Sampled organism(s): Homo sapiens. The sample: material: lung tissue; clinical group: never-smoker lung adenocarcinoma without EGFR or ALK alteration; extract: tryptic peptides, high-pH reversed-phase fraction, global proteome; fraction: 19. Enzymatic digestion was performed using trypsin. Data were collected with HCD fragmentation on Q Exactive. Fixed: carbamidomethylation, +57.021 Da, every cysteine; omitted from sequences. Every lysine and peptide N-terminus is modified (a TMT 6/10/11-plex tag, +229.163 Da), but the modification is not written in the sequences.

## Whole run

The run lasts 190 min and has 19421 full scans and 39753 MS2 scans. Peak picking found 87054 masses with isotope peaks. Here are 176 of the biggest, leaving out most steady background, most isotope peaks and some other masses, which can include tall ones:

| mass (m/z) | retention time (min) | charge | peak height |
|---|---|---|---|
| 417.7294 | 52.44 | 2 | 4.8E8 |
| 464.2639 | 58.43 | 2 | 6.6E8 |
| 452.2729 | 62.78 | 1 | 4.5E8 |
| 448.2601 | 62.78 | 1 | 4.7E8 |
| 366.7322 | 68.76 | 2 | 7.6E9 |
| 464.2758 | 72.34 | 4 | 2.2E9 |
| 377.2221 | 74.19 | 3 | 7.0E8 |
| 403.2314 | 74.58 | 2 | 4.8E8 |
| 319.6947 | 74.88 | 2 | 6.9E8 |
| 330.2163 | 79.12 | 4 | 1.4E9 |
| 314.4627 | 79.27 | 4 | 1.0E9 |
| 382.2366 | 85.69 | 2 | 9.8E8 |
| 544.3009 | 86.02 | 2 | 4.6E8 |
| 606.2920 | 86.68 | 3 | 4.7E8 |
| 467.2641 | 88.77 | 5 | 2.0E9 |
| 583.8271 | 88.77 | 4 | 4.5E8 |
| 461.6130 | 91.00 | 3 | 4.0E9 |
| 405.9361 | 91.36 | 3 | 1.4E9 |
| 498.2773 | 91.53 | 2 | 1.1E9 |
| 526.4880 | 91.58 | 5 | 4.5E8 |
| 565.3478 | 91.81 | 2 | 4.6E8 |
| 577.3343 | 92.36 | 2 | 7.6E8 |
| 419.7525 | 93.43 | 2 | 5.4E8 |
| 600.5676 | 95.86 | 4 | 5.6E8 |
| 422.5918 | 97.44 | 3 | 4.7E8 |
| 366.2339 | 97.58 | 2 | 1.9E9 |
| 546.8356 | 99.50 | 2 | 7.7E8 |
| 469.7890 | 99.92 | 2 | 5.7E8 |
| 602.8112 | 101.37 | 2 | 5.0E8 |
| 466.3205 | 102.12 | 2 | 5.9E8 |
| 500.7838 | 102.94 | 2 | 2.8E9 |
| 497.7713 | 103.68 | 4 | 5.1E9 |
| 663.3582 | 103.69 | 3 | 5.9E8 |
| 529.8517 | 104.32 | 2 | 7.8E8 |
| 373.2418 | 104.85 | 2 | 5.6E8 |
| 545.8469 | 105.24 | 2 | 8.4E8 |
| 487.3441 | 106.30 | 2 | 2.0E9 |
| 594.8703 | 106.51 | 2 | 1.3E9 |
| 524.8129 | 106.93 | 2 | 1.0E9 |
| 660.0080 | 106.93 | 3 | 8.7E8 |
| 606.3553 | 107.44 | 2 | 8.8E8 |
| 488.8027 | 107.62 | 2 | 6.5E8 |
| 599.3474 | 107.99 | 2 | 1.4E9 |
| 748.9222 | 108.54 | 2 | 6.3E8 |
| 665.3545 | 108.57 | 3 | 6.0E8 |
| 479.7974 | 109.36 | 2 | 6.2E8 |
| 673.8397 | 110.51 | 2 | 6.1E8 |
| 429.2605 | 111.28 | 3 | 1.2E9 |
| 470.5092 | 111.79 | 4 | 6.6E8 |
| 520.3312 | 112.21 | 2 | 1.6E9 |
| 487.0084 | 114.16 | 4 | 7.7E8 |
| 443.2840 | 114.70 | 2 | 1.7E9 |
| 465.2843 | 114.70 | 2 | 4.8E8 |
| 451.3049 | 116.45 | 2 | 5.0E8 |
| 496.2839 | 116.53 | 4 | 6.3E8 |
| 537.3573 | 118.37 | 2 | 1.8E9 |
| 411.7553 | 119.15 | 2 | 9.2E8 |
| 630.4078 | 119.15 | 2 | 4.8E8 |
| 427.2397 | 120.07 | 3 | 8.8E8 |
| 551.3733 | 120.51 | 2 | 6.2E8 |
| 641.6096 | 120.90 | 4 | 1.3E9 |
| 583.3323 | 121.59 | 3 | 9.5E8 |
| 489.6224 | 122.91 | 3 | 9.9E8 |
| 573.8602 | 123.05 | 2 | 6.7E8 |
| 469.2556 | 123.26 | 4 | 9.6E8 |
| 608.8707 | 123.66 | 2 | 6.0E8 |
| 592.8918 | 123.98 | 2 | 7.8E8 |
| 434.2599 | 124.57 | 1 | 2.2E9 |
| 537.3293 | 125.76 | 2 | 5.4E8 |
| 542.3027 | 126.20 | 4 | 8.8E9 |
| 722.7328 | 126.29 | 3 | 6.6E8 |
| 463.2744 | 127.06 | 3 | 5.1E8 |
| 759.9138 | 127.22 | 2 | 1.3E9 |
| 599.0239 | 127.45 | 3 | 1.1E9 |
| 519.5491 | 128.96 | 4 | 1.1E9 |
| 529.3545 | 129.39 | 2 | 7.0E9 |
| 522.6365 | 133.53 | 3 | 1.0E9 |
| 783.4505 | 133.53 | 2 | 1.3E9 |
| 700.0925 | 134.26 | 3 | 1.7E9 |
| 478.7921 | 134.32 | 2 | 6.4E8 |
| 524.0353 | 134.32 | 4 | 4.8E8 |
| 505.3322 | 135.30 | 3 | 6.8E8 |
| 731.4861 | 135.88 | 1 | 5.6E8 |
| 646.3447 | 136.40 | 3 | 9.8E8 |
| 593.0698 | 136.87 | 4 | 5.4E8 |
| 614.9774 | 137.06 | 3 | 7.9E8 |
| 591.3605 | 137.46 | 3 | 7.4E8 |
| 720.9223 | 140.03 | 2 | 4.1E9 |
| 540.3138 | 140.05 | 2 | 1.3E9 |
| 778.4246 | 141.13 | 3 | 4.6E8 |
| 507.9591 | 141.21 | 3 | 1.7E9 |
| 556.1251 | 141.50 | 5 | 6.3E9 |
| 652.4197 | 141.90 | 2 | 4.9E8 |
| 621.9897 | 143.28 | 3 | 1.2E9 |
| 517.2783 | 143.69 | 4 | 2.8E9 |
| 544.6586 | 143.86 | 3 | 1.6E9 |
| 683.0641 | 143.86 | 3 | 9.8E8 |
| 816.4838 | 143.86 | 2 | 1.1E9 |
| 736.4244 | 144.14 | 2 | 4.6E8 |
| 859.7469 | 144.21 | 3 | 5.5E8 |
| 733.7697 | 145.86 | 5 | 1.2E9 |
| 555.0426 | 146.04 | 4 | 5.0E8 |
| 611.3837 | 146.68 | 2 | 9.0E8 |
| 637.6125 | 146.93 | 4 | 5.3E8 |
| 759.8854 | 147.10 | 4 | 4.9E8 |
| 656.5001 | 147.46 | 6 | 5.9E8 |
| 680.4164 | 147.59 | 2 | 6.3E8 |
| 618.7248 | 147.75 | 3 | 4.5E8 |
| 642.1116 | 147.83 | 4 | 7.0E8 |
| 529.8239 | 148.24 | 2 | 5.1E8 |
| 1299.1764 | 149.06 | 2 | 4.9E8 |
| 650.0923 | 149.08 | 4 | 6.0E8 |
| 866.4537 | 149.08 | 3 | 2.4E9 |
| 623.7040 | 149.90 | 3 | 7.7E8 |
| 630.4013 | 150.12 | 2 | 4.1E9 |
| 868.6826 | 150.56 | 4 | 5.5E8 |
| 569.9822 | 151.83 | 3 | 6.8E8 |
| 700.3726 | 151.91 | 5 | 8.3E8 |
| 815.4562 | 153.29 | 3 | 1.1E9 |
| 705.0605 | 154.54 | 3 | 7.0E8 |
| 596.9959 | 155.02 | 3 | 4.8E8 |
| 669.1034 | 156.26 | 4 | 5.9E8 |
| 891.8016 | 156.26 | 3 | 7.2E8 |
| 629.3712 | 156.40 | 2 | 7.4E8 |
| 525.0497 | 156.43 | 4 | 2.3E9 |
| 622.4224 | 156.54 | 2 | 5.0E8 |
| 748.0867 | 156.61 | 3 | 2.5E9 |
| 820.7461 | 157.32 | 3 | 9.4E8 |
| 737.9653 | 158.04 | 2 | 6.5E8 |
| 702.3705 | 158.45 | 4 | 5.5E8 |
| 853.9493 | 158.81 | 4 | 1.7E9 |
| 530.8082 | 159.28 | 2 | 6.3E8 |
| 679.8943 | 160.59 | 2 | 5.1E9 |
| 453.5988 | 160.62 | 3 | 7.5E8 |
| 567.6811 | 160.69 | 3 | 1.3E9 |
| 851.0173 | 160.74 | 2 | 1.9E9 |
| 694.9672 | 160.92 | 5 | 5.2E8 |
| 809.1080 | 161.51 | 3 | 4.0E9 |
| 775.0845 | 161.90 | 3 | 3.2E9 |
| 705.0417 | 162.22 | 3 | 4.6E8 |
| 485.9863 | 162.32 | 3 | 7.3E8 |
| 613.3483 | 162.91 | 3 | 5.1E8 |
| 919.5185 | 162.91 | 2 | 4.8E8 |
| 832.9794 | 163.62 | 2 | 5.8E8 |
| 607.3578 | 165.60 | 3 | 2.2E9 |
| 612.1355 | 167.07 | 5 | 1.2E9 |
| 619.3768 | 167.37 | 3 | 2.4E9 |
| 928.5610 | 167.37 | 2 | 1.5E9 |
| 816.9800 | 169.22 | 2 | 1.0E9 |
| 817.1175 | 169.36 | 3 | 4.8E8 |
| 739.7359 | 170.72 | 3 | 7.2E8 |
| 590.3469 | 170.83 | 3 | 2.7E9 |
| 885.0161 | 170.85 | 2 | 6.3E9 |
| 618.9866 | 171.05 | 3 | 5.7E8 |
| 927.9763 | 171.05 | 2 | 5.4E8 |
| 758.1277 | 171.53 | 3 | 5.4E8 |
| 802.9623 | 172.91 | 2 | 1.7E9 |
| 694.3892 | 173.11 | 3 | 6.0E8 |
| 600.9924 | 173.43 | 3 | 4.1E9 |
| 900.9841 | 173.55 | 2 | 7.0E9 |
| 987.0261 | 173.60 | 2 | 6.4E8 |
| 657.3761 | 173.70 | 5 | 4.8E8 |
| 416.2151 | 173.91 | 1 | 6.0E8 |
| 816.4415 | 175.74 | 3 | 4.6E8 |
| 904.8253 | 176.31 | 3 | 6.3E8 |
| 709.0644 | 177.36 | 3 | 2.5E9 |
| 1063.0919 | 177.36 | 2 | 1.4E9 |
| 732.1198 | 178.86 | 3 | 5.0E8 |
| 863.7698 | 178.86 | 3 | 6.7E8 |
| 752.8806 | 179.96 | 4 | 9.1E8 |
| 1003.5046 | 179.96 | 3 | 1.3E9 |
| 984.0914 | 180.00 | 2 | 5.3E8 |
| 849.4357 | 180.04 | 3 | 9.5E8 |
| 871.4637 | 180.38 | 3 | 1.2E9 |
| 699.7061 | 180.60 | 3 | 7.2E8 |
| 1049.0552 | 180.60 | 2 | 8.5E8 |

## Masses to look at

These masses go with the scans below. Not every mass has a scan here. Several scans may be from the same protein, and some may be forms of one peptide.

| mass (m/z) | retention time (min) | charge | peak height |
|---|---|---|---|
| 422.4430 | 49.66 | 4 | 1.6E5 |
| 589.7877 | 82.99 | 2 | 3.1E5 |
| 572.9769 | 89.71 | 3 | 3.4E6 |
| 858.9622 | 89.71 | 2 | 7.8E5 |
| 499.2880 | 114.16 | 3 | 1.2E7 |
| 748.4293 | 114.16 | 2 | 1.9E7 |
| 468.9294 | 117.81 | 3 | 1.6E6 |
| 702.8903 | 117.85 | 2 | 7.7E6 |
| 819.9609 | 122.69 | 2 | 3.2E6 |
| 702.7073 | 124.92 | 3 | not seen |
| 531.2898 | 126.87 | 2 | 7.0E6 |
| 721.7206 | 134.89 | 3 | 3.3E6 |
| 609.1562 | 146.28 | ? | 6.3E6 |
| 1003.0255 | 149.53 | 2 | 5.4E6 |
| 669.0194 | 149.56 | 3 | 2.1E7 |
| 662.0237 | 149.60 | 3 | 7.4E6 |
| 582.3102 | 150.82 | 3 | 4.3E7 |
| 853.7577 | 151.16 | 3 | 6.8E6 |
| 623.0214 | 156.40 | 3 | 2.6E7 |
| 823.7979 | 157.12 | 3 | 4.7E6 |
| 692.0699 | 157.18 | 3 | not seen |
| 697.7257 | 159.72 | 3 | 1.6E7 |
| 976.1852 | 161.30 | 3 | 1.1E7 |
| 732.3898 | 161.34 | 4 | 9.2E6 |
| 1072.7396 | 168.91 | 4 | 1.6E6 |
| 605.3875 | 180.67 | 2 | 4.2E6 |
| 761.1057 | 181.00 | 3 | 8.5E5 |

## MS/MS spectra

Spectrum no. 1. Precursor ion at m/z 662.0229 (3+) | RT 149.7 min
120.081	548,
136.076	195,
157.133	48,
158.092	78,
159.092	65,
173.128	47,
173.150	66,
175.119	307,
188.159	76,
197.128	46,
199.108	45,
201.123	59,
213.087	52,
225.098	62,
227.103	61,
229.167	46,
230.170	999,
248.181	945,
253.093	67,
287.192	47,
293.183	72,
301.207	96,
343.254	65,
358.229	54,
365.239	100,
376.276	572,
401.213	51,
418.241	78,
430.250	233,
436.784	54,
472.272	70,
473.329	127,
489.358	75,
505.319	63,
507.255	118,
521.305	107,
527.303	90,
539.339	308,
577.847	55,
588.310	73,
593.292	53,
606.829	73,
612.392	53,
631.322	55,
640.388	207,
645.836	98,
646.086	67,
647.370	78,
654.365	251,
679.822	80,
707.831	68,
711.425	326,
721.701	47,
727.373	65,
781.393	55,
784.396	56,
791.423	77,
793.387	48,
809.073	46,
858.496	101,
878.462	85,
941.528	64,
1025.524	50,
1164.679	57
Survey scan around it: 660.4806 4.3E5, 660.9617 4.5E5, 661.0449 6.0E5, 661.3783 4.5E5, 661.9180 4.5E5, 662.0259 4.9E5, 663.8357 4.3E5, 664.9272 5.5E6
Ranked matches:
1. AEPLAFTFSHDYK (99%)
Assigned peaks: 376.28 [y1] | 539.34 [y2] | 654.37 [y3] | 791.42 [y4] | 878.46 [y5] | 1025.52 [y6] | 301.21 [b1] | 430.25 [b2] | 527.30 [b3] | 640.39 [b4] | 711.43 [b5] | 858.50 [b6] | 941.53 [b7-H2O] | 612.39 [a4] | 120.08 [Imm-F] | 136.08 [Imm-Y] | 230.17 [cleaved tag]

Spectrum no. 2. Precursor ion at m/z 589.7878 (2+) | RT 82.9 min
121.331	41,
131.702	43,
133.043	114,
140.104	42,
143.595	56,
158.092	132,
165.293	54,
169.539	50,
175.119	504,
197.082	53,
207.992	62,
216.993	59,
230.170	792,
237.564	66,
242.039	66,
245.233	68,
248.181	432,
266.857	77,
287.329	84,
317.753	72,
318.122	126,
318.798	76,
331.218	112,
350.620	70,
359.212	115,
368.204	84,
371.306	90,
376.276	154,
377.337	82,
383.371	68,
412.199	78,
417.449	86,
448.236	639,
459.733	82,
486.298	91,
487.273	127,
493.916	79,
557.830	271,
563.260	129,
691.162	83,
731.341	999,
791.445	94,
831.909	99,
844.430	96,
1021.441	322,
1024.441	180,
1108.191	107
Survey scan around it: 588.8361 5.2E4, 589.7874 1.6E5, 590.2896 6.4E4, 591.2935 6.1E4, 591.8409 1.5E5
Ranked matches:
1. EQEDLCR (98%)
Assigned peaks: 175.12 [y1] | 448.24 [y3] | 563.26 [y4] | 359.21 [b1] | 487.27 [b2] | 731.34 [b4] | 844.43 [b5] | 158.09 [y1-NH3] | 318.12 [y2-NH3] | 331.22 [a1] | 133.04 [Imm-C(cam)] | 230.17 [cleaved tag]

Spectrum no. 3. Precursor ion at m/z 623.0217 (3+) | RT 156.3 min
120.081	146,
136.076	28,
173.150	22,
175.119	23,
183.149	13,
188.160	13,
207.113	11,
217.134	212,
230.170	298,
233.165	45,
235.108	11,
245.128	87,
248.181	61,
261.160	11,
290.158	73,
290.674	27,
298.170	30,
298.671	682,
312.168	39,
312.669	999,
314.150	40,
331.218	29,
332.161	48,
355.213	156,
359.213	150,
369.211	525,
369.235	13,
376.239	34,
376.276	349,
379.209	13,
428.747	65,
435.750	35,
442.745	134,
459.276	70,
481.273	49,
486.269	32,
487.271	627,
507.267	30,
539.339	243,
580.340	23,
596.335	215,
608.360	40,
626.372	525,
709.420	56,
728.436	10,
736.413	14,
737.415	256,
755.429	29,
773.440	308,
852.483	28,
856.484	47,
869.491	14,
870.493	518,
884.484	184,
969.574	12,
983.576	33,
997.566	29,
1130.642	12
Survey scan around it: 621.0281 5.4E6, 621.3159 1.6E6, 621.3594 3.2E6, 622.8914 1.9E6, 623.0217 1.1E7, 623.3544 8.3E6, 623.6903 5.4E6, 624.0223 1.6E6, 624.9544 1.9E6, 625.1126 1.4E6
Ranked matches:
1. EQHLFLPFSYK (99%)
Assigned peaks: 376.28 [y1] | 539.34 [y2] | 626.37 [y3] | 773.44 [y4] | 870.49 [y5] | 435.75 [y5^2] | 983.58 [y6] | 1130.64 [y7] | 359.21 [b1] | 487.27 [b2] | 312.67 [b3^2] | 737.42 [b4] | 369.21 [b4^2] | 884.48 [b5] | 442.75 [b5^2] | 997.57 [b6] | 608.36 [y3-H2O] | 755.43 [y4-H2O] | 852.48 [y5-H2O] | 331.22 [a1] | 459.28 [a2] | 596.34 [a3] | 709.42 [a4] | 856.48 [a5] | 969.57 [a6] | 207.11 [internal-FS-CO] | 217.13 [internal-PF-CO] | 233.17 [internal-LF-CO] | 235.11 [internal-FS] | 245.13 [internal-PF] | 261.16 [internal-LF] | 314.15 [internal-PFS-H2O] | 332.16 [internal-PFS] | 379.21 [internal-QHL] | 120.08 [Imm-F] | 136.08 [Imm-Y] | 230.17 [cleaved tag]

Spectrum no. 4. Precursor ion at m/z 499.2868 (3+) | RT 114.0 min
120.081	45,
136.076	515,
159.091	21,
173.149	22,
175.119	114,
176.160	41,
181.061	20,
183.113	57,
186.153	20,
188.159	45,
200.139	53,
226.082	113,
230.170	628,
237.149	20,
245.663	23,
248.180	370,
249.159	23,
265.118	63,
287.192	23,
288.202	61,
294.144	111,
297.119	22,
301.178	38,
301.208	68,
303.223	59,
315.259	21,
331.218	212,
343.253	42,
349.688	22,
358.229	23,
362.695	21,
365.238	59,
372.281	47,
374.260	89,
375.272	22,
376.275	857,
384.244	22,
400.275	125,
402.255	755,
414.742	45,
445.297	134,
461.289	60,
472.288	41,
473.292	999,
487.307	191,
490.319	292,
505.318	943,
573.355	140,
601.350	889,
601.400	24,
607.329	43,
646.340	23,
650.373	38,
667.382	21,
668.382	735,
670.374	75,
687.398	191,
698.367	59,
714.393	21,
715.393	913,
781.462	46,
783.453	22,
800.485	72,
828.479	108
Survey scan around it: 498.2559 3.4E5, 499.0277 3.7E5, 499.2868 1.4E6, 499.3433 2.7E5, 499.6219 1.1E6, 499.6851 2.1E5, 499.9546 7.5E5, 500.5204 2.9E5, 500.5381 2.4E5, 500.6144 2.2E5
Ranked matches:
1. TAAQNLYEK (99%)
Assigned peaks: 376.28 [y1] | 505.32 [y2] | 668.38 [y3] | 781.46 [y4] | 331.22 [b1] | 402.26 [b2] | 473.29 [b3] | 601.35 [b4] | 715.39 [b5] | 828.48 [b6] | 487.31 [y2-H2O] | 650.37 [y3-H2O] | 384.24 [b2-H2O] | 698.37 [b5-NH3] | 303.22 [a1] | 374.26 [a2] | 445.30 [a3] | 573.36 [a4] | 687.40 [a5] | 800.49 [a6] | 136.08 [Imm-Y] | 230.17 [cleaved tag]

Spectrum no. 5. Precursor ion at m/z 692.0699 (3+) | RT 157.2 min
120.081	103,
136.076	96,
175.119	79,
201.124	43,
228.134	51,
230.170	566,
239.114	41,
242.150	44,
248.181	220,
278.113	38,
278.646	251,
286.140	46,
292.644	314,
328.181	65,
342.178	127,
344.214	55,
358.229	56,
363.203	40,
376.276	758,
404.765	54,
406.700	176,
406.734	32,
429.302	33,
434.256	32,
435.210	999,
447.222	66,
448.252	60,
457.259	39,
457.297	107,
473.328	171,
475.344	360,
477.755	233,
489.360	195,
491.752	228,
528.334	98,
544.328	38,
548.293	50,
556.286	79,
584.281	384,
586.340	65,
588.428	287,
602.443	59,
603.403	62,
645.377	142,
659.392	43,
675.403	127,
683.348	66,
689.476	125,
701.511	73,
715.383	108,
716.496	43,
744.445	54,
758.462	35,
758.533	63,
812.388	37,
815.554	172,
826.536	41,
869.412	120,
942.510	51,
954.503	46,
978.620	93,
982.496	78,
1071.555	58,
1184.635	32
Ranked matches:
1. CGHVEGLLYGGLLVK with an M+1 precursor (99%)
Assigned peaks: 376.28 [y1] | 475.34 [y2] | 588.43 [y3] | 701.51 [y4] | 758.53 [y5] | 815.55 [y6] | 978.62 [y7] | 447.22 [b2] | 584.28 [b3] | 292.64 [b3^2] | 683.35 [b4] | 342.18 [b4^2] | 812.39 [b5] | 406.70 [b5^2] | 869.41 [b6] | 435.21 [b6^2] | 982.50 [b7] | 491.75 [b7^2] | 548.29 [b8^2] | 556.29 [a3] | 954.50 [a7] | 228.13 [internal-GGL] | 278.11 [internal-YGG] | 286.14 [internal-VEG] | 136.08 [Imm-Y] | 230.17 [cleaved tag]

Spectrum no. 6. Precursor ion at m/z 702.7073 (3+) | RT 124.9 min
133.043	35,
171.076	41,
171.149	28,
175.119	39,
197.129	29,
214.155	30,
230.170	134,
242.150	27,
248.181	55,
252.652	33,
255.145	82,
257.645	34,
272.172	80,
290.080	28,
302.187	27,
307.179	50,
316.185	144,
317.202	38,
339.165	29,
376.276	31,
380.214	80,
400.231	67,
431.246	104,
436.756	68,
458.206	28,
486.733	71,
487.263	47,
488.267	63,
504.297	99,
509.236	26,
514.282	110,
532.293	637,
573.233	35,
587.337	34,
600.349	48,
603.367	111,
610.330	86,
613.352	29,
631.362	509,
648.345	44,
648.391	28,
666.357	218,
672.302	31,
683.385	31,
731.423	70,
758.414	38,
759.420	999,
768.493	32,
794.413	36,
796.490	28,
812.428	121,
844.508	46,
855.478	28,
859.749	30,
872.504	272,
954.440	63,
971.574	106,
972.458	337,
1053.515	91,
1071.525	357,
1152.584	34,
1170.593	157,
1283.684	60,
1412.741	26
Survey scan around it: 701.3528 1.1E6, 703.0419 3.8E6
Ranked matches:
1. SNTVQIVVCEM[+15.9949]LSQPR (90%)
Assigned peaks: 175.12 [y1] | 272.17 [y2] | 400.23 [y3] | 487.26 [y4] | 600.35 [y5] | 317.20 [b1] | 431.25 [b2] | 532.29 [b3] | 631.36 [b4] | 759.42 [b5] | 872.50 [b6] | 971.57 [b7] | 255.15 [y2-NH3] | 683.39 [y6-CH4SO] | 812.43 [y7-CH4SO] | 972.46 [y8-CH4SO] | 1071.53 [y9-CH4SO] | 1170.59 [y10-CH4SO] | 1283.68 [y11-CH4SO] | 514.28 [b3-H2O] | 613.35 [b4-H2O] | 855.48 [b6-NH3] | 504.30 [a3] | 603.37 [a4] | 731.42 [a5] | 844.51 [a6] | 214.16 [internal-QI-CO] | 242.15 [internal-QI] | 290.08 [internal-CE] | 133.04 [Imm-C(cam)] | 230.17 [cleaved tag]

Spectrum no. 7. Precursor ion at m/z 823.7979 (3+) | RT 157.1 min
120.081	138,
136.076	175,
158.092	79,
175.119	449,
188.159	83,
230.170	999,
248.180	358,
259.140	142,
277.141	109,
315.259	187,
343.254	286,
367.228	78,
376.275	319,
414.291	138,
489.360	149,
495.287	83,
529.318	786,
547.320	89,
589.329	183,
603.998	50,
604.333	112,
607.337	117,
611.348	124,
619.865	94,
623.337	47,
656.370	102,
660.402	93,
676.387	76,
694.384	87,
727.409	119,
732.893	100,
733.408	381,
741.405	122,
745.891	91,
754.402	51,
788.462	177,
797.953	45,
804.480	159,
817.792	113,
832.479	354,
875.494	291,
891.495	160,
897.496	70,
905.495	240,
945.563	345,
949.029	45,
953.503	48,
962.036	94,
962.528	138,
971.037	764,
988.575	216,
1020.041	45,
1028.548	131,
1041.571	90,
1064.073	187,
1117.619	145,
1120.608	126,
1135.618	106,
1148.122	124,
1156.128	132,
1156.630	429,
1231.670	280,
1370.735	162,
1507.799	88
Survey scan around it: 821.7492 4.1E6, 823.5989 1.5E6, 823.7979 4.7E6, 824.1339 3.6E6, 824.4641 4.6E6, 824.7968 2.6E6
Ranked matches:
1. LADFGVLHRNELSGALTGLTR (99%)
Assigned peaks: 175.12 [y1] | 547.32 [y5] | 660.40 [y6] | 788.46 [y8] | 875.49 [y9] | 988.58 [y10] | 1117.62 [y11] | 1231.67 [y12] | 694.38 [y13^2] | 897.50 [y17^2] | 971.04 [y18^2] | 1028.55 [y19^2] | 1064.07 [y20^2] | 343.25 [b1] | 414.29 [b2] | 529.32 [b3] | 676.39 [b4] | 733.41 [b5] | 832.48 [b6] | 945.56 [b7] | 619.87 [b9^2] | 741.41 [b11^2] | 797.95 [b12^2] | 905.50 [b15^2] | 962.04 [b16^2] | 1148.12 [b20^2] | 158.09 [y1-NH3] | 259.14 [y2-NH3] | 607.34 [y12-H2O^2] | 1370.74 [y13-NH3] | 1507.80 [y14-NH3] | 754.40 [y14-NH3^2] | 962.53 [y18-NH3^2] | 1020.04 [y19-NH3^2] | 611.35 [b9-NH3^2] | 732.89 [b11-NH3^2] | 315.26 [a1] | 804.48 [a6] | 817.79 [precursor-H2O^3] | 120.08 [Imm-F] | 230.17 [cleaved tag]

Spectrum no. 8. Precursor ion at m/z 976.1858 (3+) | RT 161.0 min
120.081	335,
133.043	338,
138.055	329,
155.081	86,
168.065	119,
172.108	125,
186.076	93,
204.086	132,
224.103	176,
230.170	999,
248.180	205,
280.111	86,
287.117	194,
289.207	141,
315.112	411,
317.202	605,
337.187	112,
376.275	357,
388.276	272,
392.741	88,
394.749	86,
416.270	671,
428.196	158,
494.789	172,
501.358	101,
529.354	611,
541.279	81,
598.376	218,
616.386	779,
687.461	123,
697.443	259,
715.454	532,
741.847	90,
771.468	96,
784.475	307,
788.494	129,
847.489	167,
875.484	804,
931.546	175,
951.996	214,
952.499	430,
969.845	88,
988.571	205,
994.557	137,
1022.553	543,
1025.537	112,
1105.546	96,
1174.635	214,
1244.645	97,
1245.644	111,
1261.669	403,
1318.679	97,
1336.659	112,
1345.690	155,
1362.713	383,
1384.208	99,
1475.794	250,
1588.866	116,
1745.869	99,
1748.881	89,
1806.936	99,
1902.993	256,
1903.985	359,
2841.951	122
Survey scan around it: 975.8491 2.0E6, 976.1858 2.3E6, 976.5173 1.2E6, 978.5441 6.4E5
Ranked matches: not identified

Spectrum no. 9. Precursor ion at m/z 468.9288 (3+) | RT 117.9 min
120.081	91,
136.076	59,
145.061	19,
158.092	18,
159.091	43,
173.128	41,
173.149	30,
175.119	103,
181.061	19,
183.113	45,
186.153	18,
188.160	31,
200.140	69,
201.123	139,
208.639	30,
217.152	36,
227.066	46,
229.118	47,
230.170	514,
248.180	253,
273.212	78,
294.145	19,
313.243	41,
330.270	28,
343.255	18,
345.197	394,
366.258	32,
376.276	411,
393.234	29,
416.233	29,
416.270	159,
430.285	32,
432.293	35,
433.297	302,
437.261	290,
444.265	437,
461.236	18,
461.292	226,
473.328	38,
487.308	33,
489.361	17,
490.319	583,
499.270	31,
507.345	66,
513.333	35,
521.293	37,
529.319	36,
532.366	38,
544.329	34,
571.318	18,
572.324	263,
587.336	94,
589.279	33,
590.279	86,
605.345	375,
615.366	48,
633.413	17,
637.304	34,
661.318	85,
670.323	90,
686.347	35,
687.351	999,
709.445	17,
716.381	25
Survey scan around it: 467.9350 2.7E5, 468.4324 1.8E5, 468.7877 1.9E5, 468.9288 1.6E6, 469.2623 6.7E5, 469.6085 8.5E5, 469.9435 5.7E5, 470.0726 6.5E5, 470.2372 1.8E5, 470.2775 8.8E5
Ranked matches:
1. DVQDLDGGK (99%)
Assigned peaks: 376.28 [y1] | 433.30 [y2] | 217.15 [y2^2] | 490.32 [y3] | 605.35 [y4] | 345.20 [b1] | 444.27 [b2] | 572.32 [b3] | 687.35 [b4] | 208.64 [y2-NH3^2] | 587.34 [y4-H2O] | 670.32 [b4-NH3] | 416.27 [a2] | 544.33 [a3] | 201.12 [internal-DL-CO] | 229.12 [internal-DL] | 230.17 [cleaved tag]
Further peaks fit a co-eluting peptide: ACEAITVGK, 3+, precursor 469.61. Ions: 461.24 [b2] | 532.37 [y3] | 590.28 [b3] | 633.41 [y4] | 661.32 [b4]

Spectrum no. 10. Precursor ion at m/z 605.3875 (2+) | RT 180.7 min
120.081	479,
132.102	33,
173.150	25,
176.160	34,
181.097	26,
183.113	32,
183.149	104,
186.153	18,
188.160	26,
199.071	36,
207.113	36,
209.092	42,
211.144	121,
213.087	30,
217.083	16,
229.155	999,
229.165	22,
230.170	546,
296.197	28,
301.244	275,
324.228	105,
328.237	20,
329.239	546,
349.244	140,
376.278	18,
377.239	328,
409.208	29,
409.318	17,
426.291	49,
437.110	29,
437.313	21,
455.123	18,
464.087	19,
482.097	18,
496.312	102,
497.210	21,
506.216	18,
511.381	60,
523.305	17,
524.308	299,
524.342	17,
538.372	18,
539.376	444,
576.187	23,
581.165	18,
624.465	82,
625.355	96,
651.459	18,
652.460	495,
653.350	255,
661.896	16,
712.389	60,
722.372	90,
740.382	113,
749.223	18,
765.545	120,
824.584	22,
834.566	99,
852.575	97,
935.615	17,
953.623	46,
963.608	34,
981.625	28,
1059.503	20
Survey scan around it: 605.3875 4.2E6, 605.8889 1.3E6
Ranked matches:
1. VPLLLSEPI (99%)
Assigned peaks: 132.10 [y1] | 229.16 [y2] | 329.24 [b1] | 426.29 [b2] | 539.38 [b3] | 652.46 [b4] | 765.55 [b5] | 852.58 [b6] | 981.63 [b7] | 211.14 [y2-H2O] | 834.57 [b6-H2O] | 963.61 [b7-H2O] | 301.24 [a1] | 511.38 [a3] | 624.47 [a4] | 824.58 [a6] | 953.62 [a7] | 199.07 [internal-SE-H2O] | 217.08 [internal-SE] | 324.23 [internal-PLL] | 437.31 [internal-PLLL] | 524.34 [internal-PLLLS] | 230.17 [cleaved tag]

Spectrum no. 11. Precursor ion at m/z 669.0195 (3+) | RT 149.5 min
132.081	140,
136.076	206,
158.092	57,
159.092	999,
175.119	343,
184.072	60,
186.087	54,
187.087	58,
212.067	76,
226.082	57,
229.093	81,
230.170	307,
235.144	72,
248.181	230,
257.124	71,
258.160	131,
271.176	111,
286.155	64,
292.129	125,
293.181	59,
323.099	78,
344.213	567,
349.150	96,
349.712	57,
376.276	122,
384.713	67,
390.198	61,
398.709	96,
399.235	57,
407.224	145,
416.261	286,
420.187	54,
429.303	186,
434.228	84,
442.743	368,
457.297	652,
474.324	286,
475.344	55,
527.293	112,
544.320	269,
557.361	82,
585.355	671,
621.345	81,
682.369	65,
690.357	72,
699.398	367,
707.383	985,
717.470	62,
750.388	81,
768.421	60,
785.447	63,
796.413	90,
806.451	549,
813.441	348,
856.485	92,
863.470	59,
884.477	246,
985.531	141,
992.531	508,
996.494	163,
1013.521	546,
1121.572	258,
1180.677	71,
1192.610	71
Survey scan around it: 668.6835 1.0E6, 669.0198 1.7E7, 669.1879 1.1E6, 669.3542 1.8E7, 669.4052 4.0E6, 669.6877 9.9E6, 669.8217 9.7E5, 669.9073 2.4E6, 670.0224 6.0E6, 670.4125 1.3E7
Ranked matches:
1. NLQNNAEWVYQGAIR (99%)
Assigned peaks: 175.12 [y1] | 416.26 [y4] | 544.32 [y5] | 707.38 [y6] | 806.45 [y7] | 992.53 [y8] | 1121.57 [y9] | 1192.61 [y10] | 344.21 [b1] | 457.30 [b2] | 585.36 [b3] | 699.40 [b4] | 813.44 [b5] | 884.48 [b6] | 1013.52 [b7] | 158.09 [y1-NH3] | 271.18 [y2-NH3] | 399.24 [y4-NH3] | 527.29 [y5-NH3] | 690.36 [y6-NH3] | 682.37 [b4-NH3] | 796.41 [b5-NH3] | 996.49 [b7-NH3] | 429.30 [a2] | 557.36 [a3] | 785.45 [a5] | 856.49 [a6] | 985.53 [a7] | 186.09 [internal-NA] | 229.09 [internal-NN] | 257.12 [internal-QGA] | 258.16 [internal-WV-CO] | 286.16 [internal-WV] | 292.13 [internal-YQ] | 349.15 [internal-YQG] | 420.19 [internal-YQGA] | 136.08 [Imm-Y] | 159.09 [Imm-W] | 230.17 [cleaved tag]
Further peaks fit a co-eluting peptide: YLDEIVK, 2+, precursor 669.41. Ions: 376.28 [y1] | 475.34 [y2] | 621.35 [b3] | 717.47 [y4] | 750.39 [b4] | 863.47 [b5]

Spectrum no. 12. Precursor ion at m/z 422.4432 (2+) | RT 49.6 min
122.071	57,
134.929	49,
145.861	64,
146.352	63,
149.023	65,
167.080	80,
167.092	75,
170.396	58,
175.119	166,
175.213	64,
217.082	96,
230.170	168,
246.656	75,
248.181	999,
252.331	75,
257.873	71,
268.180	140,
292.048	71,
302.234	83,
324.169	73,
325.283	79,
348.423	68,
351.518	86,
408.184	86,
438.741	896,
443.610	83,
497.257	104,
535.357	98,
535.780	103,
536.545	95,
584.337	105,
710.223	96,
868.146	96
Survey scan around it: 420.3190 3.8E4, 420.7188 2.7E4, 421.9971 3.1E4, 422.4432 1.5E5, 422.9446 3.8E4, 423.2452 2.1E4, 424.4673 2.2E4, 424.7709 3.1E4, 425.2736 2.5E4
Ranked matches: unidentified

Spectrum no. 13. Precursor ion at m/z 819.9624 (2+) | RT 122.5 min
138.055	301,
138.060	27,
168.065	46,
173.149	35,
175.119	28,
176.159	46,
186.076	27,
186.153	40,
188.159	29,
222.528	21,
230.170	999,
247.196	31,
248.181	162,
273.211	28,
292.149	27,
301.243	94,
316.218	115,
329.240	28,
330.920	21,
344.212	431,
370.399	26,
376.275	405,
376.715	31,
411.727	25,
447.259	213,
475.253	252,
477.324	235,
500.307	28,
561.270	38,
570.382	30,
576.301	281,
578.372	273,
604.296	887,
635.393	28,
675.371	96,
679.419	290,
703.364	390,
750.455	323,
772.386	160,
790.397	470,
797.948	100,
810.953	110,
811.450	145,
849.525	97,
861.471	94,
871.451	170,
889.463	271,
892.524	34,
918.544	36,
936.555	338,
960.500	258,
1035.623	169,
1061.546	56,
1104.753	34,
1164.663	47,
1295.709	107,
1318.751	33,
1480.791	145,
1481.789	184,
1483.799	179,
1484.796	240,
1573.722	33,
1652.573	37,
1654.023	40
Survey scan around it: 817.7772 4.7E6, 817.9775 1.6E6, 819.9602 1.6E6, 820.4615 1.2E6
Ranked matches:
1. NMEVSVATTTK (99%)
Assigned peaks: 376.28 [y1] | 477.32 [y2] | 578.37 [y3] | 679.42 [y4] | 750.46 [y5] | 849.53 [y6] | 936.56 [y7] | 1035.62 [y8] | 1164.66 [y9] | 1295.71 [y10] | 344.21 [b1] | 475.25 [b2] | 604.30 [b3] | 703.36 [b4] | 790.40 [b5] | 889.46 [b6] | 960.50 [b7] | 1061.55 [b8] | 918.54 [y7-H2O] | 772.39 [b5-H2O] | 871.45 [b6-H2O] | 316.22 [a1] | 447.26 [a2] | 576.30 [a3] | 675.37 [a4] | 861.47 [a6] | 810.95 [precursor-H2O^2] | 811.45 [precursor-NH3^2] | 230.17 [cleaved tag]

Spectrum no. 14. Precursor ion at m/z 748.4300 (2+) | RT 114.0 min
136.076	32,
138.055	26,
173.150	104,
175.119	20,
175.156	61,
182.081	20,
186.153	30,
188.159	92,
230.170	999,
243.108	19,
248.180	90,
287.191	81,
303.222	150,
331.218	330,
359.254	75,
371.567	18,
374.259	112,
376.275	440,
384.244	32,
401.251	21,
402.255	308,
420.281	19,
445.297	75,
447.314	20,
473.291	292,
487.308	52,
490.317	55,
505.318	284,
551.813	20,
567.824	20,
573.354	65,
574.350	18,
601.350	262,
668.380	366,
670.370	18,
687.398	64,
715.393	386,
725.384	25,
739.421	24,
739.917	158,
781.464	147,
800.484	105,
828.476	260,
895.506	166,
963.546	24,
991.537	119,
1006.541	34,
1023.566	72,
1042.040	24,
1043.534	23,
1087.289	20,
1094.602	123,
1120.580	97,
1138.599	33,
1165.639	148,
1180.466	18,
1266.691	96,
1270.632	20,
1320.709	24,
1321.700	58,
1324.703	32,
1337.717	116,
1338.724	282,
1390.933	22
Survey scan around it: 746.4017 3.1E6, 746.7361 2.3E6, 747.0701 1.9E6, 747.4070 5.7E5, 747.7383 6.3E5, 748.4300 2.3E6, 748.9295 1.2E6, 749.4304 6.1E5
Same neutral mass as scan 4, in a different charge state and at about the same time. Recurring here: that scan's b3, b4, b5, b6, y1, y2, y3 and y4.
Ranked matches:
1. TAAQNLYEK (99%)
Assigned peaks: 376.28 [y1] | 505.32 [y2] | 668.38 [y3] | 781.46 [y4] | 895.51 [y5] | 1023.57 [y6] | 1094.60 [y7] | 1165.64 [y8] | 331.22 [b1] | 402.26 [b2] | 473.29 [b3] | 601.35 [b4] | 715.39 [b5] | 828.48 [b6] | 991.54 [b7] | 1120.58 [b8] | 487.31 [y2-H2O] | 1006.54 [y6-NH3] | 384.24 [b2-H2O] | 303.22 [a1] | 374.26 [a2] | 445.30 [a3] | 573.35 [a4] | 687.40 [a5] | 800.48 [a6] | 963.55 [a7] | 739.42 [precursor-H2O^2] | 739.92 [precursor-NH3^2] | 243.11 [internal-QN] | 136.08 [Imm-Y] | 230.17 [cleaved tag]

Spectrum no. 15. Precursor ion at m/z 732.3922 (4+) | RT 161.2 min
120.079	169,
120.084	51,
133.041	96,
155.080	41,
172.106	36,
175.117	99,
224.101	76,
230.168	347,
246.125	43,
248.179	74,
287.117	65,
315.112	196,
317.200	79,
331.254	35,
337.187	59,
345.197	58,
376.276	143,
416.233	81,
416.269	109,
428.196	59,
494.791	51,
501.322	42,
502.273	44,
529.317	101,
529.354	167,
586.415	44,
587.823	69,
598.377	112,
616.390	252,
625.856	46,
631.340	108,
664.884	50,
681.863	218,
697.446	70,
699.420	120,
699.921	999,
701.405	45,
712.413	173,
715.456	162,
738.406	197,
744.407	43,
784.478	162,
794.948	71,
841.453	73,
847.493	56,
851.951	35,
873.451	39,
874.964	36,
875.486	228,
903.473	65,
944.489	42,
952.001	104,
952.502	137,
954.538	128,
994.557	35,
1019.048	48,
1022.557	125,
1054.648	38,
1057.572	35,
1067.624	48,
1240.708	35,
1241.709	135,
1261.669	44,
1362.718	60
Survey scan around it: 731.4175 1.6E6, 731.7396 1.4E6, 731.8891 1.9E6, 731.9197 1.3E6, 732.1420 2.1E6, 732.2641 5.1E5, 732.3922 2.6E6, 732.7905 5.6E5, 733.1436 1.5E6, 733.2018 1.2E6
Ranked matches:
1. AFAAALDERSTLLDM[+15.9949]SSIFHQK with an M+1 precursor (65%)
Assigned peaks: 376.28 [y1] | 494.79 [y6^2] | 587.82 [b9^2] | 1261.67 [b10] | 631.34 [b10^2] | 1362.72 [b11] | 681.86 [b11^2] | 738.41 [b12^2] | 794.95 [b13^2] | 120.08 [Imm-F] | 230.17 [cleaved tag]

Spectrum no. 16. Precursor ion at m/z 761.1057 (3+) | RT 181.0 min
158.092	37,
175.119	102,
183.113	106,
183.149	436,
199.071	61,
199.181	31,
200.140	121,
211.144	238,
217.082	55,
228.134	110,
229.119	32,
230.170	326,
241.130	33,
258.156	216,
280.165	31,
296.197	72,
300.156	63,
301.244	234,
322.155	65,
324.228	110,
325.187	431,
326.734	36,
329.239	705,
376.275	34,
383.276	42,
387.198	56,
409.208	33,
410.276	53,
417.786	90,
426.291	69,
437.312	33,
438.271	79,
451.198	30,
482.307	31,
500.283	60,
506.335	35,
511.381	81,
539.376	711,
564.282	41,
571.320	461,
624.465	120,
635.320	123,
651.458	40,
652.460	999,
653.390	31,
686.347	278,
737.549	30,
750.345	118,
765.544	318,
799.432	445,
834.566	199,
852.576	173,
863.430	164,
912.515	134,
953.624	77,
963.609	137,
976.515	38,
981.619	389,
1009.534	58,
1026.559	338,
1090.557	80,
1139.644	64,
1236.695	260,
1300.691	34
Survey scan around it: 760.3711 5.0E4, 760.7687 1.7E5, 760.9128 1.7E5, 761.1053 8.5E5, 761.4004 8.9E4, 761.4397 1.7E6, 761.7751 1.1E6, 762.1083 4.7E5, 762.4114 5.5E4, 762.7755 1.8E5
Compared with scan 10, this peptide measures about 1071.53 Da heavier. Recurring here: scan 10's b1, b2, b3, b4, b5, b6 and b7. Shifted by that mass: that scan's y2 to 1300.69 (y11 here).
Ranked matches:
1. VPLLLSEPINIIDALEM[+15.9949]R (99%)
Assigned peaks: 175.12 [y1] | 322.16 [y2] | 451.20 [y3] | 564.28 [y4] | 635.32 [y5] | 750.35 [y6] | 863.43 [y7] | 976.52 [y8] | 1090.56 [y9] | 1300.69 [y11] | 329.24 [b1] | 426.29 [b2] | 539.38 [b3] | 652.46 [b4] | 765.54 [b5] | 852.58 [b6] | 981.62 [b7] | 158.09 [y1-NH3] | 258.16 [y2-CH4SO] | 387.20 [y3-CH4SO] | 500.28 [y4-CH4SO] | 571.32 [y5-CH4SO] | 686.35 [y6-CH4SO] | 799.43 [y7-CH4SO] | 912.52 [y8-CH4SO] | 1026.56 [y9-CH4SO] | 1139.64 [y10-CH4SO] | 1236.70 [y11-CH4SO] | 834.57 [b6-H2O] | 963.61 [b7-H2O] | 301.24 [a1] | 511.38 [a3] | 624.47 [a4] | 737.55 [a5] | 953.62 [a7] | 183.15 [internal-PL-CO] | 199.07 [internal-SE-H2O] | 200.14 [internal-IN-CO] | 211.14 [internal-PL] | 217.08 [internal-SE] | 228.13 [internal-IN] | 229.12 [internal-ID] | 300.16 [internal-IDA] | 324.23 [internal-PLL] | 325.19 [internal-PIN] | 437.31 [internal-PLLL] | 438.27 [internal-PINI] | 653.39 [internal-PLLLSE] | 230.17 [cleaved tag]

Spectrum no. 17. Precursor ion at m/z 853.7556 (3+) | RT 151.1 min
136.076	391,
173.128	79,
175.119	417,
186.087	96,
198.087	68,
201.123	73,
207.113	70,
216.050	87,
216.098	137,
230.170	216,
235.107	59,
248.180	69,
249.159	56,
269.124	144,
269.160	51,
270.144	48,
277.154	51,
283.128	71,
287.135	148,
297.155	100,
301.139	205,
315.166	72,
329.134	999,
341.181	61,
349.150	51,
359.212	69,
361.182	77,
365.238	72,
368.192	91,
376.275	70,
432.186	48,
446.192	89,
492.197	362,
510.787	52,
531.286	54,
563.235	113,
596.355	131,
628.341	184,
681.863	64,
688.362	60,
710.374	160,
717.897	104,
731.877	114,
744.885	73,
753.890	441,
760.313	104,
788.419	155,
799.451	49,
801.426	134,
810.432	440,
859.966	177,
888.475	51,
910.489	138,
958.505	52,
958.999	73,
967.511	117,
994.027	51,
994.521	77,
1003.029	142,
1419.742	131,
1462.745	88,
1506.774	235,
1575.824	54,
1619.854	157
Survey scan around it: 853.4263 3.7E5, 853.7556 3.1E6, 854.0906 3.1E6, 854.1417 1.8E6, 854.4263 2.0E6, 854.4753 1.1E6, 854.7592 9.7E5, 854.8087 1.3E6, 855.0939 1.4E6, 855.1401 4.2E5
Ranked matches: no reliable match

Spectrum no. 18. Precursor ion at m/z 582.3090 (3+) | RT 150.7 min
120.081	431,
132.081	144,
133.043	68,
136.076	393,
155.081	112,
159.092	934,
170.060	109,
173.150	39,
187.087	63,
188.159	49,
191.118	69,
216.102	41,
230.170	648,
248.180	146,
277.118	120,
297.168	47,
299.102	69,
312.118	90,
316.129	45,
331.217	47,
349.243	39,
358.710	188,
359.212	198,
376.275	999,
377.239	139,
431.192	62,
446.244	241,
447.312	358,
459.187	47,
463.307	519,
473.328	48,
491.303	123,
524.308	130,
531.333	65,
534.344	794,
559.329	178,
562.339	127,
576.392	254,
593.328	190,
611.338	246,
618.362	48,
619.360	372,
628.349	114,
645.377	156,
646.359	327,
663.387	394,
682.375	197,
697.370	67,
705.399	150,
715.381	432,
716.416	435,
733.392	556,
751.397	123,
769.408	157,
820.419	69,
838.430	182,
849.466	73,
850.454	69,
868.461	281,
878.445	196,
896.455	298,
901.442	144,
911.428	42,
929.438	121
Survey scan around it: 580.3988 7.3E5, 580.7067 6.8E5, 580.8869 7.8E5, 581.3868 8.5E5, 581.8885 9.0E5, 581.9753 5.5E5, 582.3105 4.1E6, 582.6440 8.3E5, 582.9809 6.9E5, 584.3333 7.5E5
Ranked matches:
1. ESLSSYWESAK (99%)
Assigned peaks: 376.28 [y1] | 447.31 [y2] | 534.34 [y3] | 663.39 [y4] | 849.47 [y5] | 359.21 [b1] | 446.24 [b2] | 559.33 [b3] | 646.36 [b4] | 733.39 [b5] | 896.46 [b6] | 645.38 [y4-H2O] | 628.35 [b4-H2O] | 715.38 [b5-H2O] | 878.45 [b6-H2O] | 331.22 [a1] | 531.33 [a3] | 618.36 [a4] | 705.40 [a5] | 868.46 [a6] | 316.13 [internal-WE] | 136.08 [Imm-Y] | 159.09 [Imm-W] | 230.17 [cleaved tag]

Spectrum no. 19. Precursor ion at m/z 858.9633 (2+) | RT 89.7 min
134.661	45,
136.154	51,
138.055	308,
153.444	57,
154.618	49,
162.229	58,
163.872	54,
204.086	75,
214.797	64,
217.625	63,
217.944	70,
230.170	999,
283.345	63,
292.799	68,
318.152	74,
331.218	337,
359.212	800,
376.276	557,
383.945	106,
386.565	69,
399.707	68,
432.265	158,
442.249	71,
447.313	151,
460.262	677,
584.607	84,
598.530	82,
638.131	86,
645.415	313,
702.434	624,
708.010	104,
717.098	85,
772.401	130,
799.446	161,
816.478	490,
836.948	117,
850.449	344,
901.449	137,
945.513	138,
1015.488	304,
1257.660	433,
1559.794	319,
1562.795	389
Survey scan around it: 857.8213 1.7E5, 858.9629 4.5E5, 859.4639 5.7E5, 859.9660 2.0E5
Ranked matches:
1. ETPSQENGPTAK (99%)
Assigned peaks: 376.28 [y1] | 447.31 [y2] | 645.42 [y4] | 702.43 [y5] | 816.48 [y6] | 945.51 [y7] | 1257.66 [y10] | 359.21 [b1] | 460.26 [b2] | 772.40 [b5] | 901.45 [b6] | 1015.49 [b7] | 799.45 [y6-NH3] | 442.25 [b2-H2O] | 331.22 [a1] | 432.27 [a2] | 850.45 [precursor-NH3^2] | 230.17 [cleaved tag]

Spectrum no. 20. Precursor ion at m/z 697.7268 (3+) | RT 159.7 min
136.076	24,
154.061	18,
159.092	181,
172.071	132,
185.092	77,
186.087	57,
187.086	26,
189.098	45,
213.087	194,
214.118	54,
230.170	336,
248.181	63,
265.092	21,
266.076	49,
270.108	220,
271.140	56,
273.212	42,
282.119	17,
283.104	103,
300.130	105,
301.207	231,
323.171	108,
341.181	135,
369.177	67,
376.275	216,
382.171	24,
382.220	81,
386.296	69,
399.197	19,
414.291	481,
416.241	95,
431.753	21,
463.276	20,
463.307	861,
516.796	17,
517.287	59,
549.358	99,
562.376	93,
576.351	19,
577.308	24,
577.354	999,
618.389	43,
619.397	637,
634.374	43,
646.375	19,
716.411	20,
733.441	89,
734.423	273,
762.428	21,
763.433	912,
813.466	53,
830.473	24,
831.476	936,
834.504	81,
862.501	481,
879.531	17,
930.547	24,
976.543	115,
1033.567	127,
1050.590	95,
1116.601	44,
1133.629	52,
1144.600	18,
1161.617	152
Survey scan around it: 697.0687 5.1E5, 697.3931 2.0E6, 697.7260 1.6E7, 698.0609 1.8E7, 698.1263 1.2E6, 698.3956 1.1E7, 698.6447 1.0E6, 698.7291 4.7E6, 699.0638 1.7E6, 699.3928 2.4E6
Ranked matches:
1. ALYWVNGQVPDGVSK (99%)
Assigned peaks: 376.28 [y1] | 463.31 [y2] | 562.38 [y3] | 619.40 [y4] | 734.42 [y5] | 831.48 [y6] | 416.24 [y6^2] | 930.55 [y7] | 301.21 [b1] | 414.29 [b2] | 577.35 [b3] | 763.43 [b4] | 862.50 [b5] | 976.54 [b6] | 1033.57 [b7] | 1161.62 [b8] | 716.41 [y5-H2O] | 813.47 [y6-H2O] | 1144.60 [b8-NH3] | 273.21 [a1] | 386.30 [a2] | 549.36 [a3] | 834.50 [a5] | 1133.63 [a8] | 172.07 [internal-NG] | 185.09 [internal-PD-CO] | 186.09 [internal-GQ] | 213.09 [internal-PD] | 214.12 [internal-VN] | 270.11 [internal-PDG] | 271.14 [internal-VNG] | 300.13 [internal-NGQ] | 369.18 [internal-VPDG] | 399.20 [internal-VNGQ] | 136.08 [Imm-Y] | 159.09 [Imm-W] | 230.17 [cleaved tag]

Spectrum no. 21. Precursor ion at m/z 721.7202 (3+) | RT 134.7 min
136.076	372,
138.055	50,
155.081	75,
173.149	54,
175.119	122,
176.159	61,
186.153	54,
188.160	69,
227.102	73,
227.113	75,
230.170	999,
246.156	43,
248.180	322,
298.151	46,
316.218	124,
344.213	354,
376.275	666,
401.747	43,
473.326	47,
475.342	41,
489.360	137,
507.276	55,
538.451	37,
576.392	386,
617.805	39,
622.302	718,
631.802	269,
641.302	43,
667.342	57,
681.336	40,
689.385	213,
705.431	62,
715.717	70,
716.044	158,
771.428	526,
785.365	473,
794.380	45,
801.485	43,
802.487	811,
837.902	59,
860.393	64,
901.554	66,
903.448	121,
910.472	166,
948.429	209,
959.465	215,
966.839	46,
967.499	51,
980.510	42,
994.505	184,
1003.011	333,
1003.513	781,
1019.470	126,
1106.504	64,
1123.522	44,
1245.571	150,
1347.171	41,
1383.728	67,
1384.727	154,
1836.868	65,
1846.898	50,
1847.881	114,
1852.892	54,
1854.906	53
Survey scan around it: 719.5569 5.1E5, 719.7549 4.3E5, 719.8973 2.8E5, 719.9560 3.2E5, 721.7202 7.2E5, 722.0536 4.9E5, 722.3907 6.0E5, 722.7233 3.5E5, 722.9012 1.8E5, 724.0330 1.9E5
Ranked matches:
1. NYDYYASRVPESIK (99%)
Assigned peaks: 376.28 [y1] | 489.36 [y2] | 576.39 [y3] | 705.43 [y4] | 802.49 [y5] | 401.75 [y5^2] | 901.55 [y6] | 771.43 [y11^2] | 910.47 [y13^2] | 344.21 [b1] | 507.28 [b2] | 622.30 [b3] | 785.37 [b4] | 948.43 [b5] | 1019.47 [b6] | 1106.50 [b7] | 631.80 [b8^2] | 681.34 [b9^2] | 794.38 [b11^2] | 837.90 [b12^2] | 1245.57 [b8-NH3] | 316.22 [a1] | 715.72 [precursor-H2O^3] | 716.04 [precursor-NH3^3] | 227.10 [internal-PE] | 136.08 [Imm-Y] | 230.17 [cleaved tag]

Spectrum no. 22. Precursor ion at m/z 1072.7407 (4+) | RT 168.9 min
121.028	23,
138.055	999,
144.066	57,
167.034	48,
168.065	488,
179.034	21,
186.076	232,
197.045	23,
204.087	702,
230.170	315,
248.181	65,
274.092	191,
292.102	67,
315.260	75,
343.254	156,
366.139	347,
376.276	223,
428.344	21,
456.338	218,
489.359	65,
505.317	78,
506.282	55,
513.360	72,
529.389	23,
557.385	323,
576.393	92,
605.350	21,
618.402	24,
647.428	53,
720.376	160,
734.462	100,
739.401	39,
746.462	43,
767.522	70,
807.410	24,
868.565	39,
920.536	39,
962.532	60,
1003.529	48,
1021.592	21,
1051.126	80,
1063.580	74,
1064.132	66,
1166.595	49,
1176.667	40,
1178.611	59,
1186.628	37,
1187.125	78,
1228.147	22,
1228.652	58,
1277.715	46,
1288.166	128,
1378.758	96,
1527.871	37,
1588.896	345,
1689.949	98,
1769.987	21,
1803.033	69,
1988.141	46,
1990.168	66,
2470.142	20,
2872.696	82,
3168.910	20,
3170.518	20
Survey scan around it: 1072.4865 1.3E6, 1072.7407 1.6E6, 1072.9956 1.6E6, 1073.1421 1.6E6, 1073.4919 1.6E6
Ranked matches:
1. FEVDSPVYN[+1913.6770]ATWSASLK with an M+2 precursor (90%)
Assigned peaks: 376.28 [y1] | 489.36 [y2] | 576.39 [y3] | 647.43 [y4] | 734.46 [y5] | 920.54 [y6] | 1021.59 [y7] | 506.28 [b2] | 605.35 [b3] | 720.38 [b4] | 807.41 [b5] | 1003.53 [b7] | 1166.60 [b8] | 138.06 [HexNAc fragment oxonium] | 144.07 [HexNAc fragment oxonium] | 168.07 [HexNAc-2H2O oxonium] | 186.08 [HexNAc-H2O oxonium] | 204.09 [HexNAc oxonium] | 274.09 [NeuAc-H2O oxonium] | 292.10 [NeuAc oxonium] | 366.14 [HexHexNAc oxonium] | 1186.63 [Y0^2] | 1288.17 [Y1^2] | 230.17 [cleaved tag] | 1187.13 [Y0^2+i]

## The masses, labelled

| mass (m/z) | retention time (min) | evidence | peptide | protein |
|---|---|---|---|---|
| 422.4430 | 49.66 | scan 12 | unlabelled | - |
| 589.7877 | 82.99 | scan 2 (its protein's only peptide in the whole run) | EQEDLCR | ZNFX1 (rests on one peptide) |
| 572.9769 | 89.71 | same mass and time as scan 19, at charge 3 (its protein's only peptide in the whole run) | ETPSQENGPTAK | PPM1G (rests on one peptide) |
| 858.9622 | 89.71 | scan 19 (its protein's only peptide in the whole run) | ETPSQENGPTAK | PPM1G (rests on one peptide) |
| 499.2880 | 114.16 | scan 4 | TAAQNLYEK | APOC2 |
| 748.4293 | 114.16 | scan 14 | TAAQNLYEK | APOC2 |
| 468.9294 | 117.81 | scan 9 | DVQDLDGGK | RUFY1 |
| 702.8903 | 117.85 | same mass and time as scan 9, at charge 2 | DVQDLDGGK | RUFY1 |
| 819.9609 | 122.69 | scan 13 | NMEVSVATTTK | APOB |
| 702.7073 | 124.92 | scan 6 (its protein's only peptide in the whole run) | SNTVQIVVCEM[+15.9949]LSQPR | PECAM1 (rests on one peptide) |
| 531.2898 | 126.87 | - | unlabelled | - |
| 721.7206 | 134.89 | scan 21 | NYDYYASRVPESIK | BPNT1 |
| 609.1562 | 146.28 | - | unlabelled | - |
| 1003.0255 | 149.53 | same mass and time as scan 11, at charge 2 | NLQNNAEWVYQGAIR | APOB |
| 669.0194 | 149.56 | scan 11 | NLQNNAEWVYQGAIR | APOB |
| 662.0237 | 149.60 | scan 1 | AEPLAFTFSHDYK | APOB |
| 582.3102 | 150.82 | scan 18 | ESLSSYWESAK | APOC2 |
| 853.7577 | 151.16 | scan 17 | unlabelled | - |
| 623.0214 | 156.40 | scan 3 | EQHLFLPFSYK | APOB |
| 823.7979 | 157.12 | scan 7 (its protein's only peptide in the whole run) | LADFGVLHRNELSGALTGLTR | TARS1 (rests on one peptide) |
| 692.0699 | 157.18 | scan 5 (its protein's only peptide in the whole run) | CGHVEGLLYGGLLVK with an M+1 precursor | ZNFX1 (rests on one peptide) |
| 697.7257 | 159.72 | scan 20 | ALYWVNGQVPDGVSK | APOB |
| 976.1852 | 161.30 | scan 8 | unlabelled | - |
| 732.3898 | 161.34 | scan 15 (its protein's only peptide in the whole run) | AFAAALDERSTLLDM[+15.9949]SSIFHQK with an M+1 precursor (uncertain) | TRIO, if the peptide is right (rests on one peptide) |
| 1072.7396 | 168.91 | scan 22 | FEVDSPVYN[+1913.6770]ATWSASLK with an M+2 precursor | APOB |
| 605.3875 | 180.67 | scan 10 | VPLLLSEPI | APOB |
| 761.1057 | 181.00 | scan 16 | VPLLLSEPINIIDALEM[+15.9949]R | APOB |

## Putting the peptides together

- Scans 1, 3, 10, 11, 13, 16, 20 and 22: 8 peptides of Apolipoprotein B-100 (APOB, P04114). These scans cover residues 263-273, 718-732, 1935-1947, 2026-2043, 3420-3430, 3887-3903 and 4107-4121 of its 4563 residues.
- Scans 2 and 5: 2 peptides of NFX1-type zinc finger-containing protein 1 (ZNFX1, Q9P2E3). These scans cover residues 473-479 and 1416-1430 of its 1918 residues.
- Scans 4, 14 and 18: 2 peptides of Apolipoprotein C-II (APOC2, P02655). These scans cover residues 42-61 of its 101 residues.